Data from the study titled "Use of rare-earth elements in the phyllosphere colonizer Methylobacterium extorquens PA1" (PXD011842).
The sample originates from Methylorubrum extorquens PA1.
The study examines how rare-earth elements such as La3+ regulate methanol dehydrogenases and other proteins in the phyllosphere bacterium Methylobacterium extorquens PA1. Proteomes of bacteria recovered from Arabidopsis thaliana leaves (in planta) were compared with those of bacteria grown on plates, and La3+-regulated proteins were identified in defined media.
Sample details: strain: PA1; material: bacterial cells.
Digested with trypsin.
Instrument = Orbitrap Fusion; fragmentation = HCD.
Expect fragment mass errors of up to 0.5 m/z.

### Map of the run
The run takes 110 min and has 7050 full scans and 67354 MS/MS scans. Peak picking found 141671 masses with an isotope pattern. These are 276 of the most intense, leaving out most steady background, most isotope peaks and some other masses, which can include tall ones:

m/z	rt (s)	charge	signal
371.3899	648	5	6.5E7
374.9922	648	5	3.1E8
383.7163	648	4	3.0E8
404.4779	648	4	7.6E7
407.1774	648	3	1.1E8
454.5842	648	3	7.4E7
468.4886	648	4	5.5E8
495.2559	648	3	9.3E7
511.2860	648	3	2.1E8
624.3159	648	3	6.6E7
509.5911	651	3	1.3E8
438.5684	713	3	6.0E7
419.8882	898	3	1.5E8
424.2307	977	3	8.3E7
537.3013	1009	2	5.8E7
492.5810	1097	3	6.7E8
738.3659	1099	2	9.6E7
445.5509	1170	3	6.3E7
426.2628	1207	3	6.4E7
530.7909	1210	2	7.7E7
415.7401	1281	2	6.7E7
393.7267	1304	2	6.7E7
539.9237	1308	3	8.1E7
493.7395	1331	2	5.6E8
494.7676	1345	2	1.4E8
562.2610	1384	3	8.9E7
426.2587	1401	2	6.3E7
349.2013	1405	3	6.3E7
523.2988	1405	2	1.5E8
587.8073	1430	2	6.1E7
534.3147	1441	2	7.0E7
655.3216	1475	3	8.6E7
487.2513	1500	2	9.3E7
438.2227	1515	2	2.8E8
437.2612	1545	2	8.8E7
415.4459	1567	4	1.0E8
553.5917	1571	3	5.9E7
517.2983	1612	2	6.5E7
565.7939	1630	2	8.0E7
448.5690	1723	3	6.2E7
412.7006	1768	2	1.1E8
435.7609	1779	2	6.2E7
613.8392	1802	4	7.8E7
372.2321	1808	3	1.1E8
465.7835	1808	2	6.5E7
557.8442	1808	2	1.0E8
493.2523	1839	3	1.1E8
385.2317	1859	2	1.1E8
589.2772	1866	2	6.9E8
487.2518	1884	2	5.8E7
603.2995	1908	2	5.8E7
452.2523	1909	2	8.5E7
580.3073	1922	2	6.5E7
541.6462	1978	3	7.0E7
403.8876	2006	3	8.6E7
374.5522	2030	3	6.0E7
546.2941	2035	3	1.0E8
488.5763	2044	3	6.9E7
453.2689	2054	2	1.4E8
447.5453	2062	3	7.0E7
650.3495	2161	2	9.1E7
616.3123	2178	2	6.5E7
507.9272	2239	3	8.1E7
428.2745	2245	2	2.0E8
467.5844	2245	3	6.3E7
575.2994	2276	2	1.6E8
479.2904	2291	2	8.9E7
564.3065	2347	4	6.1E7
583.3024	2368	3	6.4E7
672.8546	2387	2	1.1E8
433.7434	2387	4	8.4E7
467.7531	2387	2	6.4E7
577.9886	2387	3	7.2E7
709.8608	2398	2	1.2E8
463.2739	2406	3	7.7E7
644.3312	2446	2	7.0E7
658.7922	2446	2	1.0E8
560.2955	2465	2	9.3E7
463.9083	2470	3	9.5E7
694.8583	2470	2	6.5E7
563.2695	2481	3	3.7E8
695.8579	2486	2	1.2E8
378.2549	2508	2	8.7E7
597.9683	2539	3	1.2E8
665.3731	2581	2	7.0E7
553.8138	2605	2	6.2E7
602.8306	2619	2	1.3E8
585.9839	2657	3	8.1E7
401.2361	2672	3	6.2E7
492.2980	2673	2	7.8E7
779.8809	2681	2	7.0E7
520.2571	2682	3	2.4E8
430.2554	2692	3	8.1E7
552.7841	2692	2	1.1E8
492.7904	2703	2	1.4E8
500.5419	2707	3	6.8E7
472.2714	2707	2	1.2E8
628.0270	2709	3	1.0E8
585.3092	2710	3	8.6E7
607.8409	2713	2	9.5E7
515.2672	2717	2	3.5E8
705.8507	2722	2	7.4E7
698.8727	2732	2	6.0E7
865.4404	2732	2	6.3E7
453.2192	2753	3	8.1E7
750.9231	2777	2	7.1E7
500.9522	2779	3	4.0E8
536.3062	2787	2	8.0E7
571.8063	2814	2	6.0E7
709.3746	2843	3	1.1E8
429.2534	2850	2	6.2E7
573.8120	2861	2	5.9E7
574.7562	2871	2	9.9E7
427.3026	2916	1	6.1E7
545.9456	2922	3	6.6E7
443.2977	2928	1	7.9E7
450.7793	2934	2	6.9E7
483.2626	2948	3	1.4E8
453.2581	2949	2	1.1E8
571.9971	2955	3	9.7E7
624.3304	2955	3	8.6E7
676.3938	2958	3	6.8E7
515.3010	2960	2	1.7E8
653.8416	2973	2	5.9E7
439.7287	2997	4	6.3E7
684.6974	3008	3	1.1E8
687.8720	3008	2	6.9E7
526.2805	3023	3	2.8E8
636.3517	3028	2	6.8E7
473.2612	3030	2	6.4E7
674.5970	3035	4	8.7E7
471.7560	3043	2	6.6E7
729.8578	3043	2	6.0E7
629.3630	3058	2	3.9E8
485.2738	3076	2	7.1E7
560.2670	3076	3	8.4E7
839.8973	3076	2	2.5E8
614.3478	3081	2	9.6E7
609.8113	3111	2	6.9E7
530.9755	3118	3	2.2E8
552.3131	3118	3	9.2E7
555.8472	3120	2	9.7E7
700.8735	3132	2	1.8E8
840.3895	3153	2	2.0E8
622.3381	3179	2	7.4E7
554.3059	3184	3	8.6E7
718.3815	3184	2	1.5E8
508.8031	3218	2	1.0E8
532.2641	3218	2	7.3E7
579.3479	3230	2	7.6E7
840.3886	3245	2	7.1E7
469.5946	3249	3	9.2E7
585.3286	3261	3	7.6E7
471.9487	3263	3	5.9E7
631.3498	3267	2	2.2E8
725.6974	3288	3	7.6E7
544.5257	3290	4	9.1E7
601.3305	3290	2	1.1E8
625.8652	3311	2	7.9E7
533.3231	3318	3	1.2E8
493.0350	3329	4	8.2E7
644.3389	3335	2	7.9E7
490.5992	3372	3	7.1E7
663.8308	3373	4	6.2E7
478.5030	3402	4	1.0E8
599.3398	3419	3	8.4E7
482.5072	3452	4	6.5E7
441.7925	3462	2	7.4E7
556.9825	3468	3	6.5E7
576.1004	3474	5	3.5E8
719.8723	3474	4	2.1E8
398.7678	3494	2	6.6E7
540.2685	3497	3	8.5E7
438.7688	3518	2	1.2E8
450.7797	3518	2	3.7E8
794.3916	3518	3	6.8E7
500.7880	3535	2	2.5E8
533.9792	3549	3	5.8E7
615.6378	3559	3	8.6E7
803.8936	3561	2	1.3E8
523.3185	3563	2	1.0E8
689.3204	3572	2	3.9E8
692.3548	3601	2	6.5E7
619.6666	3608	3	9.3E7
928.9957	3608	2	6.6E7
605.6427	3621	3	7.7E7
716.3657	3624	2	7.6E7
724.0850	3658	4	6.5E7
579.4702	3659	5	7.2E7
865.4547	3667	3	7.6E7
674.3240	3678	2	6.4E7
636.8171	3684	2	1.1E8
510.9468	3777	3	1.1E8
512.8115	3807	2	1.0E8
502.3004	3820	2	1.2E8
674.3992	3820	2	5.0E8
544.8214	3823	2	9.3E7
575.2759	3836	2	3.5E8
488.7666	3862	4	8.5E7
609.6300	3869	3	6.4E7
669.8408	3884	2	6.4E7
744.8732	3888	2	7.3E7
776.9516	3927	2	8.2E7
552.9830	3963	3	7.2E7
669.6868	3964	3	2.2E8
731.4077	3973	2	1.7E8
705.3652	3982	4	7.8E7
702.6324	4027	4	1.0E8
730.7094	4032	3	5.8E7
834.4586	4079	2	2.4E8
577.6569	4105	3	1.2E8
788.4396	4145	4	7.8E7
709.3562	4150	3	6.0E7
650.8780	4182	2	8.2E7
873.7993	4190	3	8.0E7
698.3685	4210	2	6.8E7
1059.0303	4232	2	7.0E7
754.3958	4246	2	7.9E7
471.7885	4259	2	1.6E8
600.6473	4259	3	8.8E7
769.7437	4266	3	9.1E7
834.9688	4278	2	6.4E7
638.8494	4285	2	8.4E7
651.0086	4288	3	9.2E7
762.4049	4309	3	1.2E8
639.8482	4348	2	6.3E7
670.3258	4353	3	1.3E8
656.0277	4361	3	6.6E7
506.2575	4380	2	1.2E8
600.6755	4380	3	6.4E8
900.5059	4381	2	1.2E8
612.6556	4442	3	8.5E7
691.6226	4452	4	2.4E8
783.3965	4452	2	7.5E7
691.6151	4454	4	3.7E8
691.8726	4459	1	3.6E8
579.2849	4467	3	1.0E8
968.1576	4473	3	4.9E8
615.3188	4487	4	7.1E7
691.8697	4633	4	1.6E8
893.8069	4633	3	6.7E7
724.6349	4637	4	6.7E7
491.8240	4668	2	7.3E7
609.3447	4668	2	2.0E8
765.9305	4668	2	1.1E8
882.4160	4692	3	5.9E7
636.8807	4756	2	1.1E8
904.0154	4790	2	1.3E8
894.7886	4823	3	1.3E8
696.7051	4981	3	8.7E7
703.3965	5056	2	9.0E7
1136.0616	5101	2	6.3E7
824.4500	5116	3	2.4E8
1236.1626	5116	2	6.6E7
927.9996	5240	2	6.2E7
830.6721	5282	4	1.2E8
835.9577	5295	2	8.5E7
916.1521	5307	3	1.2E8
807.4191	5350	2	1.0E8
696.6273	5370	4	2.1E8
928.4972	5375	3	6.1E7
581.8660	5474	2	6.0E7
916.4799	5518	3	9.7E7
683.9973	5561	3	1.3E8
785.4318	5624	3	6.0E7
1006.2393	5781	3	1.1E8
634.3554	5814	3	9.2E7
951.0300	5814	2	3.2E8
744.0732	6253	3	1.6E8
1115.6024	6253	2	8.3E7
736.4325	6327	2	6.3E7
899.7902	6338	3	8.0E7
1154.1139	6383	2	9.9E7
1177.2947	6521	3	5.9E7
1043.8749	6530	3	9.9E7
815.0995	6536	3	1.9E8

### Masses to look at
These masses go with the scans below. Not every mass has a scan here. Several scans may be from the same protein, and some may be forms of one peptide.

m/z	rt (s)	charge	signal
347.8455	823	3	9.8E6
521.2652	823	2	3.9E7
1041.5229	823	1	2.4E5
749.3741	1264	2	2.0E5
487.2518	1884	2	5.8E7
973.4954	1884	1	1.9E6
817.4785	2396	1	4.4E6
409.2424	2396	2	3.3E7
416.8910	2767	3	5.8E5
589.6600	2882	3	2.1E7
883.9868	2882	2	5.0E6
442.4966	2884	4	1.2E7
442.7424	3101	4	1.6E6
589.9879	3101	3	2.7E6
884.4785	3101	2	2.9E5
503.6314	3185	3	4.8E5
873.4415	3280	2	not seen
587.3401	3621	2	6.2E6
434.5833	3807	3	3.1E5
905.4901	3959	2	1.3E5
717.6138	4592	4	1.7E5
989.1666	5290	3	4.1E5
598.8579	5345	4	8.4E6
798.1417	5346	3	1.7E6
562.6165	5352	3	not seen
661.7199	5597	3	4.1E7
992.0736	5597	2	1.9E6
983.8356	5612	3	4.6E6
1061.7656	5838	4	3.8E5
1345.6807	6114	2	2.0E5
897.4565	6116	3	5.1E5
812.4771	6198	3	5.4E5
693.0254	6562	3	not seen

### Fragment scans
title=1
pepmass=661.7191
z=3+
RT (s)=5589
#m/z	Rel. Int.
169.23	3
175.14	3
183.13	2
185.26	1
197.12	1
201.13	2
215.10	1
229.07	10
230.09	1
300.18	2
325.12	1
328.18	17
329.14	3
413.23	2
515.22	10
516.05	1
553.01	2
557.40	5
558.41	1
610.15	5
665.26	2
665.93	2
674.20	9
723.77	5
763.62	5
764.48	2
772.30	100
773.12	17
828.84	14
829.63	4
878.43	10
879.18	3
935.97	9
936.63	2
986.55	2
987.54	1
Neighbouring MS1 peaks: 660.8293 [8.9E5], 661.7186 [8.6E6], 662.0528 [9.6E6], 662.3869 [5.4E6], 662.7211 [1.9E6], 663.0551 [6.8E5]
Interpretation: IDVLPVQGINVYDILRR (prob. 99%)
Protein: Large ribosomal subunit protein uL4 (rplD, A9W4Q2, Methylorubrum extorquens)
Fragment assignments:
y1: 175.14
y4: 557.40
y10²⁺: 610.15
y11²⁺: 674.20
y13²⁺: 772.30
y13³⁺: 515.22
y14²⁺: 828.84
y15²⁺: 878.43
y16²⁺: 935.97
b2: 229.07
b3: 328.18
a2: 201.13
a4: 413.23
y4 M+1: 558.41

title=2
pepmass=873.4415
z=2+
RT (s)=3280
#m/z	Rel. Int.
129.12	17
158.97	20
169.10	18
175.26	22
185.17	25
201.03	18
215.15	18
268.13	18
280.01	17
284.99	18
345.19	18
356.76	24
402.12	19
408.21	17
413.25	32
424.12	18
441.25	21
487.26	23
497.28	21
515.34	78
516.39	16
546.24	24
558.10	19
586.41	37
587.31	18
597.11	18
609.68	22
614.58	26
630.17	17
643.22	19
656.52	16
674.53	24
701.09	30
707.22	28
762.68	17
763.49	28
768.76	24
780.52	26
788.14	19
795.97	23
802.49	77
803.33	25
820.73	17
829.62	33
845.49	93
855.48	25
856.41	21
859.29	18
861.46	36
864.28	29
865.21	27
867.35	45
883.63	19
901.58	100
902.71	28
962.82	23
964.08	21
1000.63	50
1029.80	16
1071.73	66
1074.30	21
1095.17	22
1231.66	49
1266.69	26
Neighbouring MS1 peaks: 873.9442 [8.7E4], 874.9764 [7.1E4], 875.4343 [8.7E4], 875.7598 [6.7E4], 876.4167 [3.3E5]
Interpretation: LADSGAC(cam)AVVTDAPGLTK (prob. 99%)
Protein: AMP-dependent synthetase and ligase (Mchl_4898, B7KSJ5, Methylorubrum extorquens)
Fragment assignments:
y6: 586.41
y8: 802.49
y9: 901.58
y10: 1000.63
y11: 1071.73
y12: 1231.66
b2: 185.17
b9: 845.49
y1-H2O: 129.12
b6-H2O: 497.28
a6: 487.26
y5 or b6: 515.34
y6 M+1: 587.31
y8 M+1: 803.33
y9 M+1: 902.71

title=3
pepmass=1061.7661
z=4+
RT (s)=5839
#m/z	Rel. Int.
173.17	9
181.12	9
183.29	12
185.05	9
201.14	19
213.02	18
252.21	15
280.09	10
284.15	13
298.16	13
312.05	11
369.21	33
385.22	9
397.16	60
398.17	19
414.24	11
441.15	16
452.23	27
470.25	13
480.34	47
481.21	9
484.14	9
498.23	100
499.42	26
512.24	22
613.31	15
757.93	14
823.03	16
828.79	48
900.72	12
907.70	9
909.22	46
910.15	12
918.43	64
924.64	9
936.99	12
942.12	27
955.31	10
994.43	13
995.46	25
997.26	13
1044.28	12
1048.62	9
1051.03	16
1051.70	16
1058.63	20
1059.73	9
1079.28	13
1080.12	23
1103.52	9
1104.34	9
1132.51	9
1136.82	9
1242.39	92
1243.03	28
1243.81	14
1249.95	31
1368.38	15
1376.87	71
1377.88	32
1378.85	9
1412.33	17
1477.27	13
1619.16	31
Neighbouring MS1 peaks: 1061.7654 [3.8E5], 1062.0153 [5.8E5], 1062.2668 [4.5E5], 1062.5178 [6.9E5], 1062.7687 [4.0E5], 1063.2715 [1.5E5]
Interpretation: unknown

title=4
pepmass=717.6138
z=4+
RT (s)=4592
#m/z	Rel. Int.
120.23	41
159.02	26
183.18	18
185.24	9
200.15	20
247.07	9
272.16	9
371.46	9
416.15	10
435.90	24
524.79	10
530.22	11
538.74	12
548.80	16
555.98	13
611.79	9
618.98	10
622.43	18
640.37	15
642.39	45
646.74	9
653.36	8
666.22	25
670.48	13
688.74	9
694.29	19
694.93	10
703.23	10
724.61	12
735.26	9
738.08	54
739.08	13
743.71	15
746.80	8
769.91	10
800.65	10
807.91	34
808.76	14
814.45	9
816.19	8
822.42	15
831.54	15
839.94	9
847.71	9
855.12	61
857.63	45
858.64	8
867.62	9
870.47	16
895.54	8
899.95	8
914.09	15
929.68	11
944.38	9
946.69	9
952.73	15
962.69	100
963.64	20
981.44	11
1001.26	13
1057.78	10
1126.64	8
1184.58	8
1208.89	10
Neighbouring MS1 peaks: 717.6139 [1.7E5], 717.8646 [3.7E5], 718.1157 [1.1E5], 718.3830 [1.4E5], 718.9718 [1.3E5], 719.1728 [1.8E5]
Interpretation: TGFPVDHIIGGIWSGSEEDVRPAGSVGK (prob. 90%)
Protein: ABC transporter permease (BK022_09145, A0A1S1P1R1, Methylorubrum extorquens)
Fragment assignments:
y9: 870.47
y9²⁺: 435.90
y12²⁺: 622.43
y14²⁺: 694.29
y15²⁺: 738.08
y19²⁺: 944.38
y20²⁺: 1001.26
y21²⁺: 1057.78
y25³⁺: 855.12
b8: 867.62
b23³⁺: 807.91
F immonium: 120.23

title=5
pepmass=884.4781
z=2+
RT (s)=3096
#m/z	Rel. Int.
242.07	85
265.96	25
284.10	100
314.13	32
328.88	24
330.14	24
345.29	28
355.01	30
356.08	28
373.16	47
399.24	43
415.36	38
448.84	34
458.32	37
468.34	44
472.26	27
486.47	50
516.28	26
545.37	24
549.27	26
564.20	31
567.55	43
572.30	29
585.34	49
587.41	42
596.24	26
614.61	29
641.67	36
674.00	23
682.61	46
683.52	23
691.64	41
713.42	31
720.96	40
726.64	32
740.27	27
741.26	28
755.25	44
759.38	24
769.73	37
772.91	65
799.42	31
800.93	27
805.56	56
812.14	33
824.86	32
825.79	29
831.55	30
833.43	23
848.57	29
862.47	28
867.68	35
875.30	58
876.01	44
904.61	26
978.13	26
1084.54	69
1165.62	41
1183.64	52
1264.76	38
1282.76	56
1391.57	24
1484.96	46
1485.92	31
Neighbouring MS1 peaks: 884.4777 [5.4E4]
Interpretation: ASTLIVVDDIKVDN(deam)HK (prob. 99%)
Protein: Large ribosomal subunit protein uL4 (rplD, A9W4Q2, Methylorubrum extorquens)
Fragment assignments:
y2: 284.10
y3: 399.24
y6: 741.26
y9: 1084.54
y10: 1183.64
y11: 1282.76
y13²⁺: 755.25
y14²⁺: 805.56
b4: 373.16
b5: 486.47
b6: 585.34
b8: 799.42
b14: 1484.96
y5-NH3: 596.24
b3-H2O: 242.07
b5-H2O: 468.34
a4: 345.29
precursor-H2O²⁺: 875.30
b14 M+1: 1485.92

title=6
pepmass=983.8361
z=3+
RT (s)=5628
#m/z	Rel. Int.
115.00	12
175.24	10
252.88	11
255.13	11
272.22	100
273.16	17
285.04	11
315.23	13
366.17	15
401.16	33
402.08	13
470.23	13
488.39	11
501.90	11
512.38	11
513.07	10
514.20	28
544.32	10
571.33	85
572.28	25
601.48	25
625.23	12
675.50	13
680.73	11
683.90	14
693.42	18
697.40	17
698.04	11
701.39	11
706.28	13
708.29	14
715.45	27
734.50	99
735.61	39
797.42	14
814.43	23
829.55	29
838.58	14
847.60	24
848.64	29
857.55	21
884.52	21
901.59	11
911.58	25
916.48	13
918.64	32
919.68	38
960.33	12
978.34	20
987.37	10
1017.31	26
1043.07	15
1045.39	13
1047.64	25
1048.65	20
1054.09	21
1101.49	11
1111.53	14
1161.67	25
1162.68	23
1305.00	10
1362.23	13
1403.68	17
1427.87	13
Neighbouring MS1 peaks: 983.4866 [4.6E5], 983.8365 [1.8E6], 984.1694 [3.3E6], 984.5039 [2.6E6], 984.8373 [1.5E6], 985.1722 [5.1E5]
Interpretation: MKLDITTLDGGSAGSVELNEAIYGLEPR (prob. 99%)
Protein: Large ribosomal subunit protein uL4 (rplD, A9W4Q2, Methylorubrum extorquens)
Fragment assignments:
y1: 175.24
y2: 272.22
y3: 401.16
y4: 514.20
y5: 571.33
y6: 734.50
y7: 847.60
y8: 918.64
y9: 1047.64
y10: 1161.67
y12: 1403.68
y19²⁺: 960.33
b4: 488.39
b5: 601.48
b8: 916.48
b17²⁺: 838.58
y2-NH3: 255.13
y8-NH3: 901.59
b4-H2O: 470.23
b15-H2O²⁺: 715.45
b21-H2O²⁺: 1043.07
y7-H2O or b17-H2O²⁺: 829.55
y5 M+1: 572.28
y6 M+1: 735.61
y9 M+1: 1048.65
y10 M+1: 1162.68

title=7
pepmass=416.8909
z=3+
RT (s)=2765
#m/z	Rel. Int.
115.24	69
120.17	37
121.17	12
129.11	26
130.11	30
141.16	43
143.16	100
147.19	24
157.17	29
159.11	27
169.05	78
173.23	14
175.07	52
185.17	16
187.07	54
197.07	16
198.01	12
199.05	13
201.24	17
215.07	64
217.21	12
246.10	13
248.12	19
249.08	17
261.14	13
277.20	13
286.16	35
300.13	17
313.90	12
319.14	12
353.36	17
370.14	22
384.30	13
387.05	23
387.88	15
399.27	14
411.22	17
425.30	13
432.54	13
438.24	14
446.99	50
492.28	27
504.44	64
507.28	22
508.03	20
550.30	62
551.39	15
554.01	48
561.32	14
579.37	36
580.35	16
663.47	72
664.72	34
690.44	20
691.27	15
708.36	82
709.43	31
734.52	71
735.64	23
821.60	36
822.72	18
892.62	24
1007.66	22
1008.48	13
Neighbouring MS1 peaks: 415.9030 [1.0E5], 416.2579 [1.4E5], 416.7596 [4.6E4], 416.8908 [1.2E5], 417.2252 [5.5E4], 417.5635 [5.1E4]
Interpretation: AAVDALEERFK (prob. 99%)
Protein: Large ribosomal subunit protein uL4 (rplD, A9W4Q2, Methylorubrum extorquens)
Fragment assignments:
y1: 147.19
y4: 579.37
y5: 708.36
y6: 821.60
y7: 892.62
y7²⁺: 446.99
y8: 1007.66
y8²⁺: 504.44
y9²⁺: 554.01
b2: 143.16
b5²⁺: 215.07
y1-H2O: 129.11
y2-NH3: 277.20
y4-H2O: 561.32
a2: 115.24
F immonium: 120.17
y4 M+1: 580.35
y5 M+1: 709.43
y6 M+1: 822.72
y8 M+1: 1008.48

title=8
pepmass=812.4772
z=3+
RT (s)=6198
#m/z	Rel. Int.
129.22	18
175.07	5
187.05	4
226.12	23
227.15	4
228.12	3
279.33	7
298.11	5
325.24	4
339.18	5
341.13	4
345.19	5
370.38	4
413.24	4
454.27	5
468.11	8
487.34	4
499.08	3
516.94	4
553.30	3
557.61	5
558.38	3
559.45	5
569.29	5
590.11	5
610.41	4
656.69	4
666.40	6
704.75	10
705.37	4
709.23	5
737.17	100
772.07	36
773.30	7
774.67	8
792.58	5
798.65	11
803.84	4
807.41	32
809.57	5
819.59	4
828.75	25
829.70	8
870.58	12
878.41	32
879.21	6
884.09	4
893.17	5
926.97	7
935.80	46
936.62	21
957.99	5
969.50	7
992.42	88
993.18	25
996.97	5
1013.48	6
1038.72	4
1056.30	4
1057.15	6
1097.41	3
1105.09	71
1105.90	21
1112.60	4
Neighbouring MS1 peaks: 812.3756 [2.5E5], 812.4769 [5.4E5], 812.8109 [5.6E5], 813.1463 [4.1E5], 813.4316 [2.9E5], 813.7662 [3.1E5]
Relative to scan 1, the neutral mass is about 452.27 Da heavier. Recurring here: that scan's y1, y13²⁺, y14²⁺, y15²⁺ and y16²⁺.
Interpretation: (carb)-AIPKIDVLPVQGINVYDILRR (prob. 75%)
Protein: Large ribosomal subunit protein uL4 (rplD, A9W4Q2, Methylorubrum extorquens), if the peptide is right
Fragment assignments:
y1: 175.07
y13²⁺: 772.07
y14²⁺: 828.75
y15²⁺: 878.41
y16²⁺: 935.80
y17²⁺: 992.42
y18²⁺: 1056.30
y18³⁺: 704.75
y19²⁺: 1105.09
y19³⁺: 737.17
b3: 325.24

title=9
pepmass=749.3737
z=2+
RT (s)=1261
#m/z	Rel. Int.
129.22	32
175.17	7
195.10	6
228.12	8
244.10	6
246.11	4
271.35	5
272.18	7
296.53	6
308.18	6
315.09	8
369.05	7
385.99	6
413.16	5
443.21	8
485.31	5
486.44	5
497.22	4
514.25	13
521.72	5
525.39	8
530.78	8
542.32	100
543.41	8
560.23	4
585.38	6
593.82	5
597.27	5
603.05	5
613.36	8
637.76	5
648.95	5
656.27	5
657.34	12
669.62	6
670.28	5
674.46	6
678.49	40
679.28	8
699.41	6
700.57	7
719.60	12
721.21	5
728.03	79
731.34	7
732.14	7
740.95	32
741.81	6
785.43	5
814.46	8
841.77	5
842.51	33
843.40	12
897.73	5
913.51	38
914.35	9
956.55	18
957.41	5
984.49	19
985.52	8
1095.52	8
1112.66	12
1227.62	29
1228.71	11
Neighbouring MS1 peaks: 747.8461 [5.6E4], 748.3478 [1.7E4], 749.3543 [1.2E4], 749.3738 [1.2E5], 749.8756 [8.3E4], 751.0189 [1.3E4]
Interpretation: (carb)-VKDQAAGQDPQAAR (prob. 90%)
Protein: PhnA-like protein (KEC54_14140, A0AAX3W9R5, Methylorubrum extorquens)
Fragment assignments:
y1: 175.17
y2: 246.11
y5: 542.32
y6: 657.34
y7: 785.43
y8: 842.51
y9: 913.51
y10: 984.49
y11: 1112.66
y12: 1227.62
y13²⁺: 678.49
b2: 271.35
b4: 514.25
b5: 585.38
b6: 656.27
b9: 956.55
y2-H2O: 228.12
y5-NH3: 525.39
y11-NH3: 1095.52
b4-NH3: 497.22
a4: 486.44
y5 M+1: 543.41
y8 M+1: 843.40
y9 M+1: 914.35
b9 M+1: 957.41
y10 M+1: 985.52
y12 M+1: 1228.71

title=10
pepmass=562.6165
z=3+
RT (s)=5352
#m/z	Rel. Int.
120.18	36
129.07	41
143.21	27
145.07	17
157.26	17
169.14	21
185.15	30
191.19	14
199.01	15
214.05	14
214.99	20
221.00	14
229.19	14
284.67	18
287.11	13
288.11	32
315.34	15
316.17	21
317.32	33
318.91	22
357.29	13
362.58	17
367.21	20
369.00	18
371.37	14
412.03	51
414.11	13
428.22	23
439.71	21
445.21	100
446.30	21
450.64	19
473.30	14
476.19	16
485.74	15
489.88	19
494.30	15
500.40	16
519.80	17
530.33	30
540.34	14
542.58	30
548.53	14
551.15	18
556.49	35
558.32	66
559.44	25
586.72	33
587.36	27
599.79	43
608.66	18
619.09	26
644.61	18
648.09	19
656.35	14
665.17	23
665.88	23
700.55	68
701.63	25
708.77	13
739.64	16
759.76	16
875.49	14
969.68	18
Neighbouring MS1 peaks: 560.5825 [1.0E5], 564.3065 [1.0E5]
Interpretation: GVDDEALADELLQAAR (prob. 90%)
Protein: TetR family transcriptional regulator (BK022_16135, A0A1S1P5H9, Methylorubrum extorquens)
Fragment assignments:
y3: 317.32
y4: 445.21
y5: 558.32
b2: 157.26
b6: 587.36
b7: 700.55
y2-NH3: 229.19
y5-H2O: 540.34
a2: 129.07
y4 M+1: 446.30
y5 M+1: 559.44
b7 M+1: 701.63

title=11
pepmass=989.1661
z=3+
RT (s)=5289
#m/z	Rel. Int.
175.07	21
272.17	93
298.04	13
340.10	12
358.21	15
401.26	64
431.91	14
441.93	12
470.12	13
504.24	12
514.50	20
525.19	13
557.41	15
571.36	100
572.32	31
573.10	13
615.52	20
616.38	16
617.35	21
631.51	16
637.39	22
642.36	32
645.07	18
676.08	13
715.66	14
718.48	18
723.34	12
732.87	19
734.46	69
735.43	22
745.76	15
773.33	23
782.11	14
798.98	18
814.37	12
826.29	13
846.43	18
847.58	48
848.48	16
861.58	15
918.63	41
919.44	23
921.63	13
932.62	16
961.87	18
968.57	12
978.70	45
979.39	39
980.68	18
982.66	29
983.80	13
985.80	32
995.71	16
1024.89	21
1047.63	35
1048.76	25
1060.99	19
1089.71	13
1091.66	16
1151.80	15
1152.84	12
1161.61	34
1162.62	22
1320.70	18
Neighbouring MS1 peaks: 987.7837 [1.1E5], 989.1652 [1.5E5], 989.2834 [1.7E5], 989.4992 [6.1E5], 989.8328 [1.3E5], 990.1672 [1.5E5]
Relative to scan 6, this peptide measures about 15.99 Da heavier. The peaks in common include that scan's y1, y2, y3, y5, y6, y7 and y8. Shifted by that mass, divided by the ion's charge: that scan's b4 to 504.24, b5 to 617.35, b8 to 932.62, b17²⁺ to 846.43.
Interpretation: M(ox)KLDITTLDGGSAGSVELNEAIYGLEPR (prob. 99%)
Protein: Large ribosomal subunit protein uL4 (rplD, A9W4Q2, Methylorubrum extorquens)
Fragment assignments:
y1: 175.07
y2: 272.17
y3: 401.26
y5: 571.36
y6: 734.46
y7: 847.58
y8: 918.63
b4: 504.24
b5: 617.35
b6: 718.48
b8: 932.62
b16²⁺: 782.11
b17²⁺: 846.43
b20²⁺: 1024.89
y9 or b9: 1047.63
y10 or b11: 1161.61
y5 M+1: 572.32
y6 M+1: 735.43
y7 M+1: 848.48
y8 M+1: 919.44

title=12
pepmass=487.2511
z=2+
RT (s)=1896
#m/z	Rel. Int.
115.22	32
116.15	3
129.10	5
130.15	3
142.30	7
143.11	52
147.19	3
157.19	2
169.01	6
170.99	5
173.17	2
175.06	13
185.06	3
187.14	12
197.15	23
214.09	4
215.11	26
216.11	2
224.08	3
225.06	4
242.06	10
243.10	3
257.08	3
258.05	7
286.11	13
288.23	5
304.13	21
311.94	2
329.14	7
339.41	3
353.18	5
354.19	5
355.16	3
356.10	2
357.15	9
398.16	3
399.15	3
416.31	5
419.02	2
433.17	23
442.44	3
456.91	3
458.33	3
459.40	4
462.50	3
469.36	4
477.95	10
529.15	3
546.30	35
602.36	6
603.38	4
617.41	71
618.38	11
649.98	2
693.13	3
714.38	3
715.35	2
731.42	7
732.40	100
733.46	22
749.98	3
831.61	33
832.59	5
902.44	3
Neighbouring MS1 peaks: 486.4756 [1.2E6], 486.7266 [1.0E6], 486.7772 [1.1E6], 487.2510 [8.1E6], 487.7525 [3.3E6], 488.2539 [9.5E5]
Against scan 7, the neutral mass is about 275.16 Da lighter. Shared peaks include scan 7's b2. Moved by the same mass: scan 7's y4 to 304.13 (y2 here), y5 to 433.17 (y3 here), y6 to 546.30 (y4 here), y7 to 617.41 (y5 here), y8 to 732.40 (y6 here).
Interpretation: AAVDALEER (prob. 99%)
Protein: Large ribosomal subunit protein uL4 (rplD, A9W4Q2, Methylorubrum extorquens)
Fragment assignments:
y1: 175.06
y2: 304.13
y3: 433.17
y4: 546.30
y5: 617.41
y6: 732.40
y7: 831.61
y8: 902.44
b2: 143.11
b3: 242.06
b4: 357.15
y1-H2O: 157.19
y2-H2O: 286.11
y6-H2O: 714.38
b3-H2O: 224.08
a2: 115.22
a3: 214.09
a4: 329.14
y5 M+1: 618.38
y6 M+1: 733.46
y7 M+1: 832.59

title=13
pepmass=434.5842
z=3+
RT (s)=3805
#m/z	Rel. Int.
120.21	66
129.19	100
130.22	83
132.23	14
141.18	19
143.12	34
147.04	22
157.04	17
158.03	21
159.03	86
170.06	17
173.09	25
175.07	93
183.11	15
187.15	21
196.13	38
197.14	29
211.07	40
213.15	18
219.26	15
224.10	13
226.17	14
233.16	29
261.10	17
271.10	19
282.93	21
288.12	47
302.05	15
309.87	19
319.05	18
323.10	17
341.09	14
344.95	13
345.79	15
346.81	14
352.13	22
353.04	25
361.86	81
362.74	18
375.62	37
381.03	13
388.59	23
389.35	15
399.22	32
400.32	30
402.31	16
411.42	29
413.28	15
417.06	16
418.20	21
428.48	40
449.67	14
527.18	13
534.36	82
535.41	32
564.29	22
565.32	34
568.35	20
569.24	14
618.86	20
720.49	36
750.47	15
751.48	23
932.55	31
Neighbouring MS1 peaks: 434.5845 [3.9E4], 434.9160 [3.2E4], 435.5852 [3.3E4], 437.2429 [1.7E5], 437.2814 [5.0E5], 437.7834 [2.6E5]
Interpretation: QIKPDWVFLR (prob. 99%)
Protein: ABC transporter permease (BK022_09145, A0A1S1P1R1, Methylorubrum extorquens)
Fragment assignments:
y1: 175.07
y2: 288.12
y4: 534.36
y5: 720.49
y7: 932.55
y6²⁺ or y3-NH3: 418.20
b9²⁺ or b5-H2O: 564.29
F immonium: 120.21
W immonium: 159.03
y4 M+1: 535.41

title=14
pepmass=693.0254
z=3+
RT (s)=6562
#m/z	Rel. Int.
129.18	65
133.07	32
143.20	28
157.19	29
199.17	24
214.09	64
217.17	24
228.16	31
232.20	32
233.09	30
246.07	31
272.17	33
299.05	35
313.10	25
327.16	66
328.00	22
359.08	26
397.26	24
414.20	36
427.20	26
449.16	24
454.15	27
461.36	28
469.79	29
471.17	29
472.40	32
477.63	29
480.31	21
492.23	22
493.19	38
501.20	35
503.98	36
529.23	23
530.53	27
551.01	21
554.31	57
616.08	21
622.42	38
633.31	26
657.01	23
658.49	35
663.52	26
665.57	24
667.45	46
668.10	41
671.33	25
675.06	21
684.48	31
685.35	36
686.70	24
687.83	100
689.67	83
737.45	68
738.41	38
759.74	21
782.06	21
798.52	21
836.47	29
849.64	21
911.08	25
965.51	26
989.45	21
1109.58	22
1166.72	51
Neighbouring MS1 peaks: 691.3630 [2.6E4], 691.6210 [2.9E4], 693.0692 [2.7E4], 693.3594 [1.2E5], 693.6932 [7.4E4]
Interpretation: (carb)-LGLSSALIIGGSEVDENFGR (prob. 90%)
Protein: Large ribosomal subunit protein uL4 (rplD, A9W4Q2, Methylorubrum extorquens)
Fragment assignments:
y2: 232.20
y4: 493.19
y5: 622.42
y6: 737.45
y7: 836.47
y8: 965.51
y10: 1109.58
b2: 214.09
b3: 327.16
b4: 414.20
b5: 501.20
b7: 685.35
b8: 798.52
b14²⁺: 671.33
b6-H2O: 554.31
a1: 129.18
b1 or y1-H2O: 157.19
y6 M+1: 738.41

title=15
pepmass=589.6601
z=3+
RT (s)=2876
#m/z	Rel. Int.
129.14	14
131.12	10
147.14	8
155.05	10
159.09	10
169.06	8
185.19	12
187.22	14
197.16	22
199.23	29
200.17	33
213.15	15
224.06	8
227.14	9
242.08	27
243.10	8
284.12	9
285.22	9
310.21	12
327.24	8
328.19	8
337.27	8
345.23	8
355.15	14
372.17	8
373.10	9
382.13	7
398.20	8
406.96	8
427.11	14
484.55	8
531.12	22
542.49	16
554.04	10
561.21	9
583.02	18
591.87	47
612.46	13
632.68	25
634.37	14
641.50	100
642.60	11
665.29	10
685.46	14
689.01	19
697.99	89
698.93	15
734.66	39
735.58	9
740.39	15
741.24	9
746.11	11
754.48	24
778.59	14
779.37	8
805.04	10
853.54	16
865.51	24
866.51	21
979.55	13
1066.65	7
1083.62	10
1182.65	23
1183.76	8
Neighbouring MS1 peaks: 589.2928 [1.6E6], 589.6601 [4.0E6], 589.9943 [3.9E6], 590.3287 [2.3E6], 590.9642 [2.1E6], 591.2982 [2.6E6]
Interpretation: ASTLIVVDDIKVDNHK (prob. 99%)
Protein: Large ribosomal subunit protein uL4 (rplD, A9W4Q2, Methylorubrum extorquens)
Fragment assignments:
y1: 147.14
y2: 284.12
y3: 398.20
y5: 612.46
y6: 740.39
y7: 853.54
y8²⁺: 484.55
y9: 1083.62
y9²⁺: 542.49
y10: 1182.65
y10²⁺: 591.87
y11²⁺: 641.50
y12²⁺: 697.99
y13²⁺: 754.48
y14²⁺: 805.04
b2: 159.09
b4: 373.10
b13²⁺: 685.46
y1-H2O: 129.14
y9-NH3: 1066.65
b3-H2O: 242.08
b4-H2O: 355.15
a2: 131.12
a4: 345.23
y6 M+1: 741.24
y10 M+1: 1183.76

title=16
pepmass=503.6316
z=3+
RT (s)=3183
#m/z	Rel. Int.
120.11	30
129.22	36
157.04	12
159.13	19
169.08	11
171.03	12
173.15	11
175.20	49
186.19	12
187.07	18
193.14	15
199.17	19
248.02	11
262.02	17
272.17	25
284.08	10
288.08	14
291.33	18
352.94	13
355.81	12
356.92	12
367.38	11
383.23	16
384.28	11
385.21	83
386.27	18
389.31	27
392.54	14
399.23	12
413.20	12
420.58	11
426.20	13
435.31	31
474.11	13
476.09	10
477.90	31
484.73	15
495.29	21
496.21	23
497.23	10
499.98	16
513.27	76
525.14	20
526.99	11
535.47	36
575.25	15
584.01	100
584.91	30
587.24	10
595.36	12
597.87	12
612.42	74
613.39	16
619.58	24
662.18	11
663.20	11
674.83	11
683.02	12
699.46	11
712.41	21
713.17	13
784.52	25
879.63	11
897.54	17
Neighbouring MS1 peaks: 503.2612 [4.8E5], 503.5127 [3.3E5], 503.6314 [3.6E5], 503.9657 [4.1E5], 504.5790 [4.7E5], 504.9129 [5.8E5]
Interpretation: LKELGADGLVQPLR (prob. 99%)
Protein: ABC transporter permease (BK022_09145, A0A1S1P1R1, Methylorubrum extorquens)
Fragment assignments:
y1: 175.20
y3: 385.21
y3²⁺: 193.14
y9²⁺: 484.73
b3²⁺: 186.19
b8: 784.52
y4-H2O: 495.29
y4 or y10²⁺: 513.27
b6-NH3 or y5-NH3: 595.36
y5 or b6: 612.42
y8 or b9: 897.54
y3 M+1: 386.27

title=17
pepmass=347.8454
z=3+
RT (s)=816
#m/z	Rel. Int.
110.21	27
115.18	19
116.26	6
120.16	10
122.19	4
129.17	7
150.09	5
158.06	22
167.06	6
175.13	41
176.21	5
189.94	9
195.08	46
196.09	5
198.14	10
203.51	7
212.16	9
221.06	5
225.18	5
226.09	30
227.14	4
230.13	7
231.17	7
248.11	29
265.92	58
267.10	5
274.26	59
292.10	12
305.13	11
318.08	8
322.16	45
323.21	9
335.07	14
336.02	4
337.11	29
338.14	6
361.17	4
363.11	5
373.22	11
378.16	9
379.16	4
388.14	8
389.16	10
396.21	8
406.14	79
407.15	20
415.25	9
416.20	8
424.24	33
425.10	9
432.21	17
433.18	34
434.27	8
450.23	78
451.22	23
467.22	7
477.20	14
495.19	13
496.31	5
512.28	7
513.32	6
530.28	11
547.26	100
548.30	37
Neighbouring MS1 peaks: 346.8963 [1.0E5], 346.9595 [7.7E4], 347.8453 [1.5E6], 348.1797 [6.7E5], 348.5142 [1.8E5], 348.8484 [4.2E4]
Interpretation: HGAASAPQFR (prob. 99%)
Protein: Large ribosomal subunit protein uL4 (rplD, A9W4Q2, Methylorubrum extorquens)
Fragment assignments:
y1: 175.13
y2: 322.16
y3: 450.23
y4: 547.26
y4²⁺: 274.26
y7²⁺: 389.16
b2: 195.08
b4: 337.11
b6: 495.19
y1-NH3: 158.06
y2-NH3: 305.13
y3-H2O: 432.21
y4-NH3: 530.28
b6-H2O: 477.20
a2: 167.06
b6²⁺ or b3-H2O: 248.11
y8²⁺ or b5: 424.24
F immonium: 120.16
y3 M+1: 451.22
b6 M+1: 496.31
y4 M+1: 548.30

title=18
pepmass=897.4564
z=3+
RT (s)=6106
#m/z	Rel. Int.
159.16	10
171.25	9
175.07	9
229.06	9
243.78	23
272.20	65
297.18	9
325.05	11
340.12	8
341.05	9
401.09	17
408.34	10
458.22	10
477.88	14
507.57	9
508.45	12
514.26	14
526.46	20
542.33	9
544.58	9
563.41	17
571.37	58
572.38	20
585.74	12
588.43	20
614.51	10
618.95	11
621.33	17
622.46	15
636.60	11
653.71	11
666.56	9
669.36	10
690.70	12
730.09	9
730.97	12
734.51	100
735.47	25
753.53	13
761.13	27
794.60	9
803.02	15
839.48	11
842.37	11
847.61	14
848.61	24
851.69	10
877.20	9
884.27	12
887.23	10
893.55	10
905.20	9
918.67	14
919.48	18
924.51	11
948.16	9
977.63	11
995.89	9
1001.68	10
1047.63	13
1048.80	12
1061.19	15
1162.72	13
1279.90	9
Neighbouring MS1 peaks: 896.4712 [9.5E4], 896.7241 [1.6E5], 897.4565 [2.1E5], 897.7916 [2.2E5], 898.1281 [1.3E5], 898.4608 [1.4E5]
Compared with scan 6, this peptide measures about 259.14 Da lighter. Recurring here: that scan's y2, y3, y4, y5, y6, y7, y8 and y9. Moved by the same mass: that scan's b4 to 229.06 (b2 here).
Interpretation: LDITTLDGGSAGSVELNEAIYGLEPR (prob. 90%)
Protein: Large ribosomal subunit protein uL4 (rplD, A9W4Q2, Methylorubrum extorquens)
Fragment assignments:
y1: 175.07
y2: 272.20
y3: 401.09
y4: 514.26
y5: 571.37
y6: 734.51
y7: 847.61
y8: 918.67
y9: 1047.63
b2: 229.06
b18²⁺: 887.23
y5 M+1: 572.38
y6 M+1: 735.47

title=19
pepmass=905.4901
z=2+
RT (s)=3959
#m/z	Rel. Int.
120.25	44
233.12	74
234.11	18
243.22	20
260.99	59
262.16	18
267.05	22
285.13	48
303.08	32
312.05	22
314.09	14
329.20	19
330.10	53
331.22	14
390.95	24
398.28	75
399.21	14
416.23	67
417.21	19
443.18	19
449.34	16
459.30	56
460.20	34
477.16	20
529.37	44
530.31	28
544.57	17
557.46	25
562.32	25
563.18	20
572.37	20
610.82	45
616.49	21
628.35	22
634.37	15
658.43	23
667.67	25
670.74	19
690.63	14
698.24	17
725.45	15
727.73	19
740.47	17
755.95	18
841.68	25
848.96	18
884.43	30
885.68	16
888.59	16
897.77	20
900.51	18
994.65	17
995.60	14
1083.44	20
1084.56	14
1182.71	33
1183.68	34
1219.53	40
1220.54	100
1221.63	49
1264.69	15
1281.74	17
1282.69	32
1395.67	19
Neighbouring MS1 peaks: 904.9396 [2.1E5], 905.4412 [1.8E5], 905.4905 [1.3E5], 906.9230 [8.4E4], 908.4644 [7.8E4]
Relative to scan 15, the neutral mass is about 43.01 Da heavier. Recurring here: scan 15's y3, y6 and y10. Moved by the same mass: scan 15's b4 to 416.23.
Interpretation: (carb)-ASTLIVVDDIKVDNHK (prob. 85%)
Protein: Large ribosomal subunit protein uL4 (rplD, A9W4Q2, Methylorubrum extorquens)
Fragment assignments:
y3: 398.28
y6: 740.47
y10: 1182.71
y11: 1281.74
b3: 303.08
b4: 416.23
b5: 529.37
b6: 628.35
y11-NH3: 1264.69
b3-H2O: 285.13
y3 M+1: 399.21
b4 M+1: 417.21

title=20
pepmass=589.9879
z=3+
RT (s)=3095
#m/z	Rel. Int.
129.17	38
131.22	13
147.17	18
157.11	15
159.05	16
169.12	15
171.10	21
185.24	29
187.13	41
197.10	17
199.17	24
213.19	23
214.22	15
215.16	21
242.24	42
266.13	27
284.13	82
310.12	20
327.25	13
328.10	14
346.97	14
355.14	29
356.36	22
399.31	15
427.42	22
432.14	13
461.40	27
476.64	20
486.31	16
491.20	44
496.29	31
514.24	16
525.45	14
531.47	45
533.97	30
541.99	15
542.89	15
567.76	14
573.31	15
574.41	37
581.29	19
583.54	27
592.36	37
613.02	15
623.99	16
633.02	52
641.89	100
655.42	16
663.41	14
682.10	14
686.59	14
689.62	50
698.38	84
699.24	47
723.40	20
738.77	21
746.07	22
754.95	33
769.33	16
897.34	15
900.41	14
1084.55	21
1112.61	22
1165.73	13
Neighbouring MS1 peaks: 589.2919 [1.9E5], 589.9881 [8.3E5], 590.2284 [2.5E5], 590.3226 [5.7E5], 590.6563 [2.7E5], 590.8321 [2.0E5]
The same neutral mass as scan 5, at another charge and at about the same time. The peaks in common include scan 5's b5, y2, y3, y9 and y13²⁺.
Interpretation: ASTLIVVDDIKVDN(deam)HK (prob. 99%)
Protein: Large ribosomal subunit protein uL4 (rplD, A9W4Q2, Methylorubrum extorquens)
Fragment assignments:
y1: 147.17
y2: 284.13
y3: 399.31
y4: 514.24
y9: 1084.55
y9²⁺: 542.89
y10²⁺: 592.36
y11²⁺: 641.89
y12²⁺: 698.38
y13²⁺: 754.95
b2: 159.05
b4²⁺: 187.13
b5: 486.31
y1-H2O: 129.17
y2-H2O: 266.13
y6-H2O: 723.40
b4-H2O: 355.14

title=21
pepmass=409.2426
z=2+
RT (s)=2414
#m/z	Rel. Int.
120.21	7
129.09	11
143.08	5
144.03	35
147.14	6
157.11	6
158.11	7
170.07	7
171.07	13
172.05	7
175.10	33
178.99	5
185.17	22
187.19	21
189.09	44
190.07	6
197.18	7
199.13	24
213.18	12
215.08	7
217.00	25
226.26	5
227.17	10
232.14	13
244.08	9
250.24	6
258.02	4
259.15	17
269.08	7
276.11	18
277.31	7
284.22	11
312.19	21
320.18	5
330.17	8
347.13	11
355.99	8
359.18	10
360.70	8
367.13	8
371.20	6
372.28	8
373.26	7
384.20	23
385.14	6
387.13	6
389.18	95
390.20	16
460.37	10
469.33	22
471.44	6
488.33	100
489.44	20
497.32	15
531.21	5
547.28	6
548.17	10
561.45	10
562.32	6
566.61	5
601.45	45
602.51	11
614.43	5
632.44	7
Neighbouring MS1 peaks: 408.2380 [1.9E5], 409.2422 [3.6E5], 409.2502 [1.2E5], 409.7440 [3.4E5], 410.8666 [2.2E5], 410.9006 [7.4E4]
Interpretation: DTLVLTR (prob. 99%)
Protein: Large ribosomal subunit protein uL4 (rplD, A9W4Q2, Methylorubrum extorquens)
Fragment assignments:
y1: 175.10
y2: 276.11
y3: 389.18
y4: 488.33
y5: 601.45
b2: 217.00
b3: 330.17
y1-H2O: 157.11
y1-NH3: 158.11
y2-NH3: 259.15
y3-H2O: 371.20
b2-H2O: 199.13
b3-H2O: 312.19
a2: 189.09
y3 M+1: 390.20
y4 M+1: 489.44
y5 M+1: 602.51

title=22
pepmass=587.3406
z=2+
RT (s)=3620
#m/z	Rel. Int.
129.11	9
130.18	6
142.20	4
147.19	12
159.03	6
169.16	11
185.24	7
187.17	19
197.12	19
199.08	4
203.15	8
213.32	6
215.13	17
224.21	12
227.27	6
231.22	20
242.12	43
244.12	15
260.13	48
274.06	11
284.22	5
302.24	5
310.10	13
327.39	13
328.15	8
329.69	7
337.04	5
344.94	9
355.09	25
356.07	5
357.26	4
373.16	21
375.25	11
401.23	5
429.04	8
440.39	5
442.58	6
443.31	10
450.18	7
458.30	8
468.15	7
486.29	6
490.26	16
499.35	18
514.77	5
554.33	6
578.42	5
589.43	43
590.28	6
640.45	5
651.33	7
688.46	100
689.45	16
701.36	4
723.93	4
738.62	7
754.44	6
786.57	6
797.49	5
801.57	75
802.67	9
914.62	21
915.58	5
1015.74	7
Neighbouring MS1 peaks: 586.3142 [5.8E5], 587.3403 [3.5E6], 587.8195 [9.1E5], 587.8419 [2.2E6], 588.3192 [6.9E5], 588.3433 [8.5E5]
Compared with scan 15, this peptide measures about 593.29 Da lighter. The peaks in common include that scan's b2, b4 and y1. Moved by the same mass, divided by the ion's charge: scan 15's y9 to 490.26 (y4 here), y10 to 589.43 (y5 here), y11²⁺ to 344.94 (y6²⁺ here).
Interpretation: ASTLIVVDDIK (prob. 99%)
Protein: Large ribosomal subunit protein uL4 (rplD, A9W4Q2, Methylorubrum extorquens)
Fragment assignments:
y1: 147.19
y3: 375.25
y4: 490.26
y5: 589.43
y6: 688.46
y6²⁺: 344.94
y7: 801.57
y8: 914.62
y9: 1015.74
b2: 159.03
b4: 373.16
b5: 486.29
y1-H2O: 129.11
y9-H2O²⁺: 499.35
b3-H2O or y2-H2O: 242.12
b3 or y2: 260.13
precursor-H2O²⁺: 578.42
y5 M+1: 590.28
y6 M+1: 689.45
y7 M+1: 802.67
y8 M+1: 915.58

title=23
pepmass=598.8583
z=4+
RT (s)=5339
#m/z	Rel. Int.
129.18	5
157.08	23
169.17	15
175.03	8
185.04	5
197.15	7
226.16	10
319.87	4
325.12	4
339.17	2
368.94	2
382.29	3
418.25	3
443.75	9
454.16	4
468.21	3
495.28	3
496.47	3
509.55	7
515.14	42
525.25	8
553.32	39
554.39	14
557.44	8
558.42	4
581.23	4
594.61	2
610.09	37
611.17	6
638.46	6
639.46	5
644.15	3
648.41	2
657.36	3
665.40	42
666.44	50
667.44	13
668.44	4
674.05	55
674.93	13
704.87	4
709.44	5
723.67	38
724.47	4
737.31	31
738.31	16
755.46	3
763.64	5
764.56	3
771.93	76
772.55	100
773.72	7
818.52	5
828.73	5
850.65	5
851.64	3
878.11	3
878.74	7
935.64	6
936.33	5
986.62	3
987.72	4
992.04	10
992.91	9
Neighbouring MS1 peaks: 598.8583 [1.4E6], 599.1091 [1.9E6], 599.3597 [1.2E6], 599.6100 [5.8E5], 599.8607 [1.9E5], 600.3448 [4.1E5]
Against scan 1, the neutral mass is about 409.27 Da heavier. The peaks in common include that scan's y1, y4, y10²⁺, y11²⁺, y13²⁺, y13³⁺, y15²⁺ and y16²⁺. Shifted by that mass: that scan's b2 to 638.46 (b6 here), b3 to 737.31 (b7 here).
Interpretation: AIPKIDVLPVQGINVYDILRR (prob. 99%)
Protein: Large ribosomal subunit protein uL4 (rplD, A9W4Q2, Methylorubrum extorquens)
Fragment assignments:
y1: 175.03
y4: 557.44
y8²⁺: 525.25
y10²⁺: 610.09
y11²⁺: 674.05
y12²⁺: 723.67
y13²⁺: 771.93
y13³⁺: 515.14
y15²⁺: 878.11
y16²⁺: 935.64
y17²⁺: 992.04
b2: 185.04
b6: 638.46
b7: 737.31
b8: 850.65
y11-H2O³⁺: 443.75
a2 or y1-H2O: 157.08
y4 M+1: 558.42
b7 M+1: 738.31
b8 M+1: 851.64

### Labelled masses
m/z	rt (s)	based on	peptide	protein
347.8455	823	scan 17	HGAASAPQFR	rplD
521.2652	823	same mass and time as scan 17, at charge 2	HGAASAPQFR	rplD
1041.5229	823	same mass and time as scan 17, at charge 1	HGAASAPQFR	rplD
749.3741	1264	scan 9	(carb)-VKDQAAGQDPQAAR	PhnA-like protein (A0AAX3W9R5)
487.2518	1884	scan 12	AAVDALEER	rplD
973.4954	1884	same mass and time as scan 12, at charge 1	AAVDALEER	rplD
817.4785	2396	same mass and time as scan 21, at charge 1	DTLVLTR	rplD
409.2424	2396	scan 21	DTLVLTR	rplD
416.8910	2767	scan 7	AAVDALEERFK	rplD
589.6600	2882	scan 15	ASTLIVVDDIKVDNHK	rplD
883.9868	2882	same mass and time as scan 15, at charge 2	ASTLIVVDDIKVDNHK	rplD
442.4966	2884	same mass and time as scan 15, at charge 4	ASTLIVVDDIKVDNHK	rplD
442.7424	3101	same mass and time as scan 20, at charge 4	ASTLIVVDDIKVDN(deam)HK	rplD
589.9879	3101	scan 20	ASTLIVVDDIKVDN(deam)HK	rplD
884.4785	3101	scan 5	ASTLIVVDDIKVDN(deam)HK	rplD
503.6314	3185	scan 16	LKELGADGLVQPLR	ABC transporter permease (A0A1S1P1R1)
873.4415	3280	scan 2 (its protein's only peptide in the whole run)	LADSGAC(cam)AVVTDAPGLTK	AMP-dependent synthetase and ligase (B7KSJ5) (rests on one peptide)
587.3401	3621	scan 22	ASTLIVVDDIK	rplD
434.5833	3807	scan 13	QIKPDWVFLR	ABC transporter permease (A0A1S1P1R1)
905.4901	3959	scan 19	(carb)-ASTLIVVDDIKVDNHK	rplD
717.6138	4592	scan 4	TGFPVDHIIGGIWSGSEEDVRPAGSVGK	ABC transporter permease (A0A1S1P1R1)
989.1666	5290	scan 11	M(ox)KLDITTLDGGSAGSVELNEAIYGLEPR	rplD
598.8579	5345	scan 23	AIPKIDVLPVQGINVYDILRR	rplD
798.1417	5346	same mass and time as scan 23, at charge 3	AIPKIDVLPVQGINVYDILRR	rplD
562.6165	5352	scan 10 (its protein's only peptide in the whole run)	GVDDEALADELLQAAR	TetR family transcriptional regulator (A0A1S1P5H9) (rests on one peptide)
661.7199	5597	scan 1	IDVLPVQGINVYDILRR	rplD
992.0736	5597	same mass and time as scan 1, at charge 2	IDVLPVQGINVYDILRR	rplD
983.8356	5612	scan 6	MKLDITTLDGGSAGSVELNEAIYGLEPR	rplD
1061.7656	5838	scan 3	unlabelled	-
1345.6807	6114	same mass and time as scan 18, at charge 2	LDITTLDGGSAGSVELNEAIYGLEPR	rplD
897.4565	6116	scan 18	LDITTLDGGSAGSVELNEAIYGLEPR	rplD
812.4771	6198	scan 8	(carb)-AIPKIDVLPVQGINVYDILRR (uncertain)	rplD, if the peptide is right
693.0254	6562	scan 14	(carb)-LGLSSALIIGGSEVDENFGR	rplD

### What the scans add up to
- Scans 1, 5, 6, 7, 11, 12, 14, 15, 17, 18, 19, 20, 21, 22 and 23: 11 peptides of Large ribosomal subunit protein uL4 (rplD, A9W4Q2, Methylorubrum extorquens). These scans cover residues 1-28, 74-83, 119-134, 145-164 and 168-206 of its 206 residues. Scan 8 may belong here too.
- Scans 4, 13 and 16: 3 peptides of ABC transporter permease (BK022_09145, A0A1S1P1R1, Methylorubrum extorquens). These scans cover residues 237-246, 262-289 and 377-390 of its 457 residues.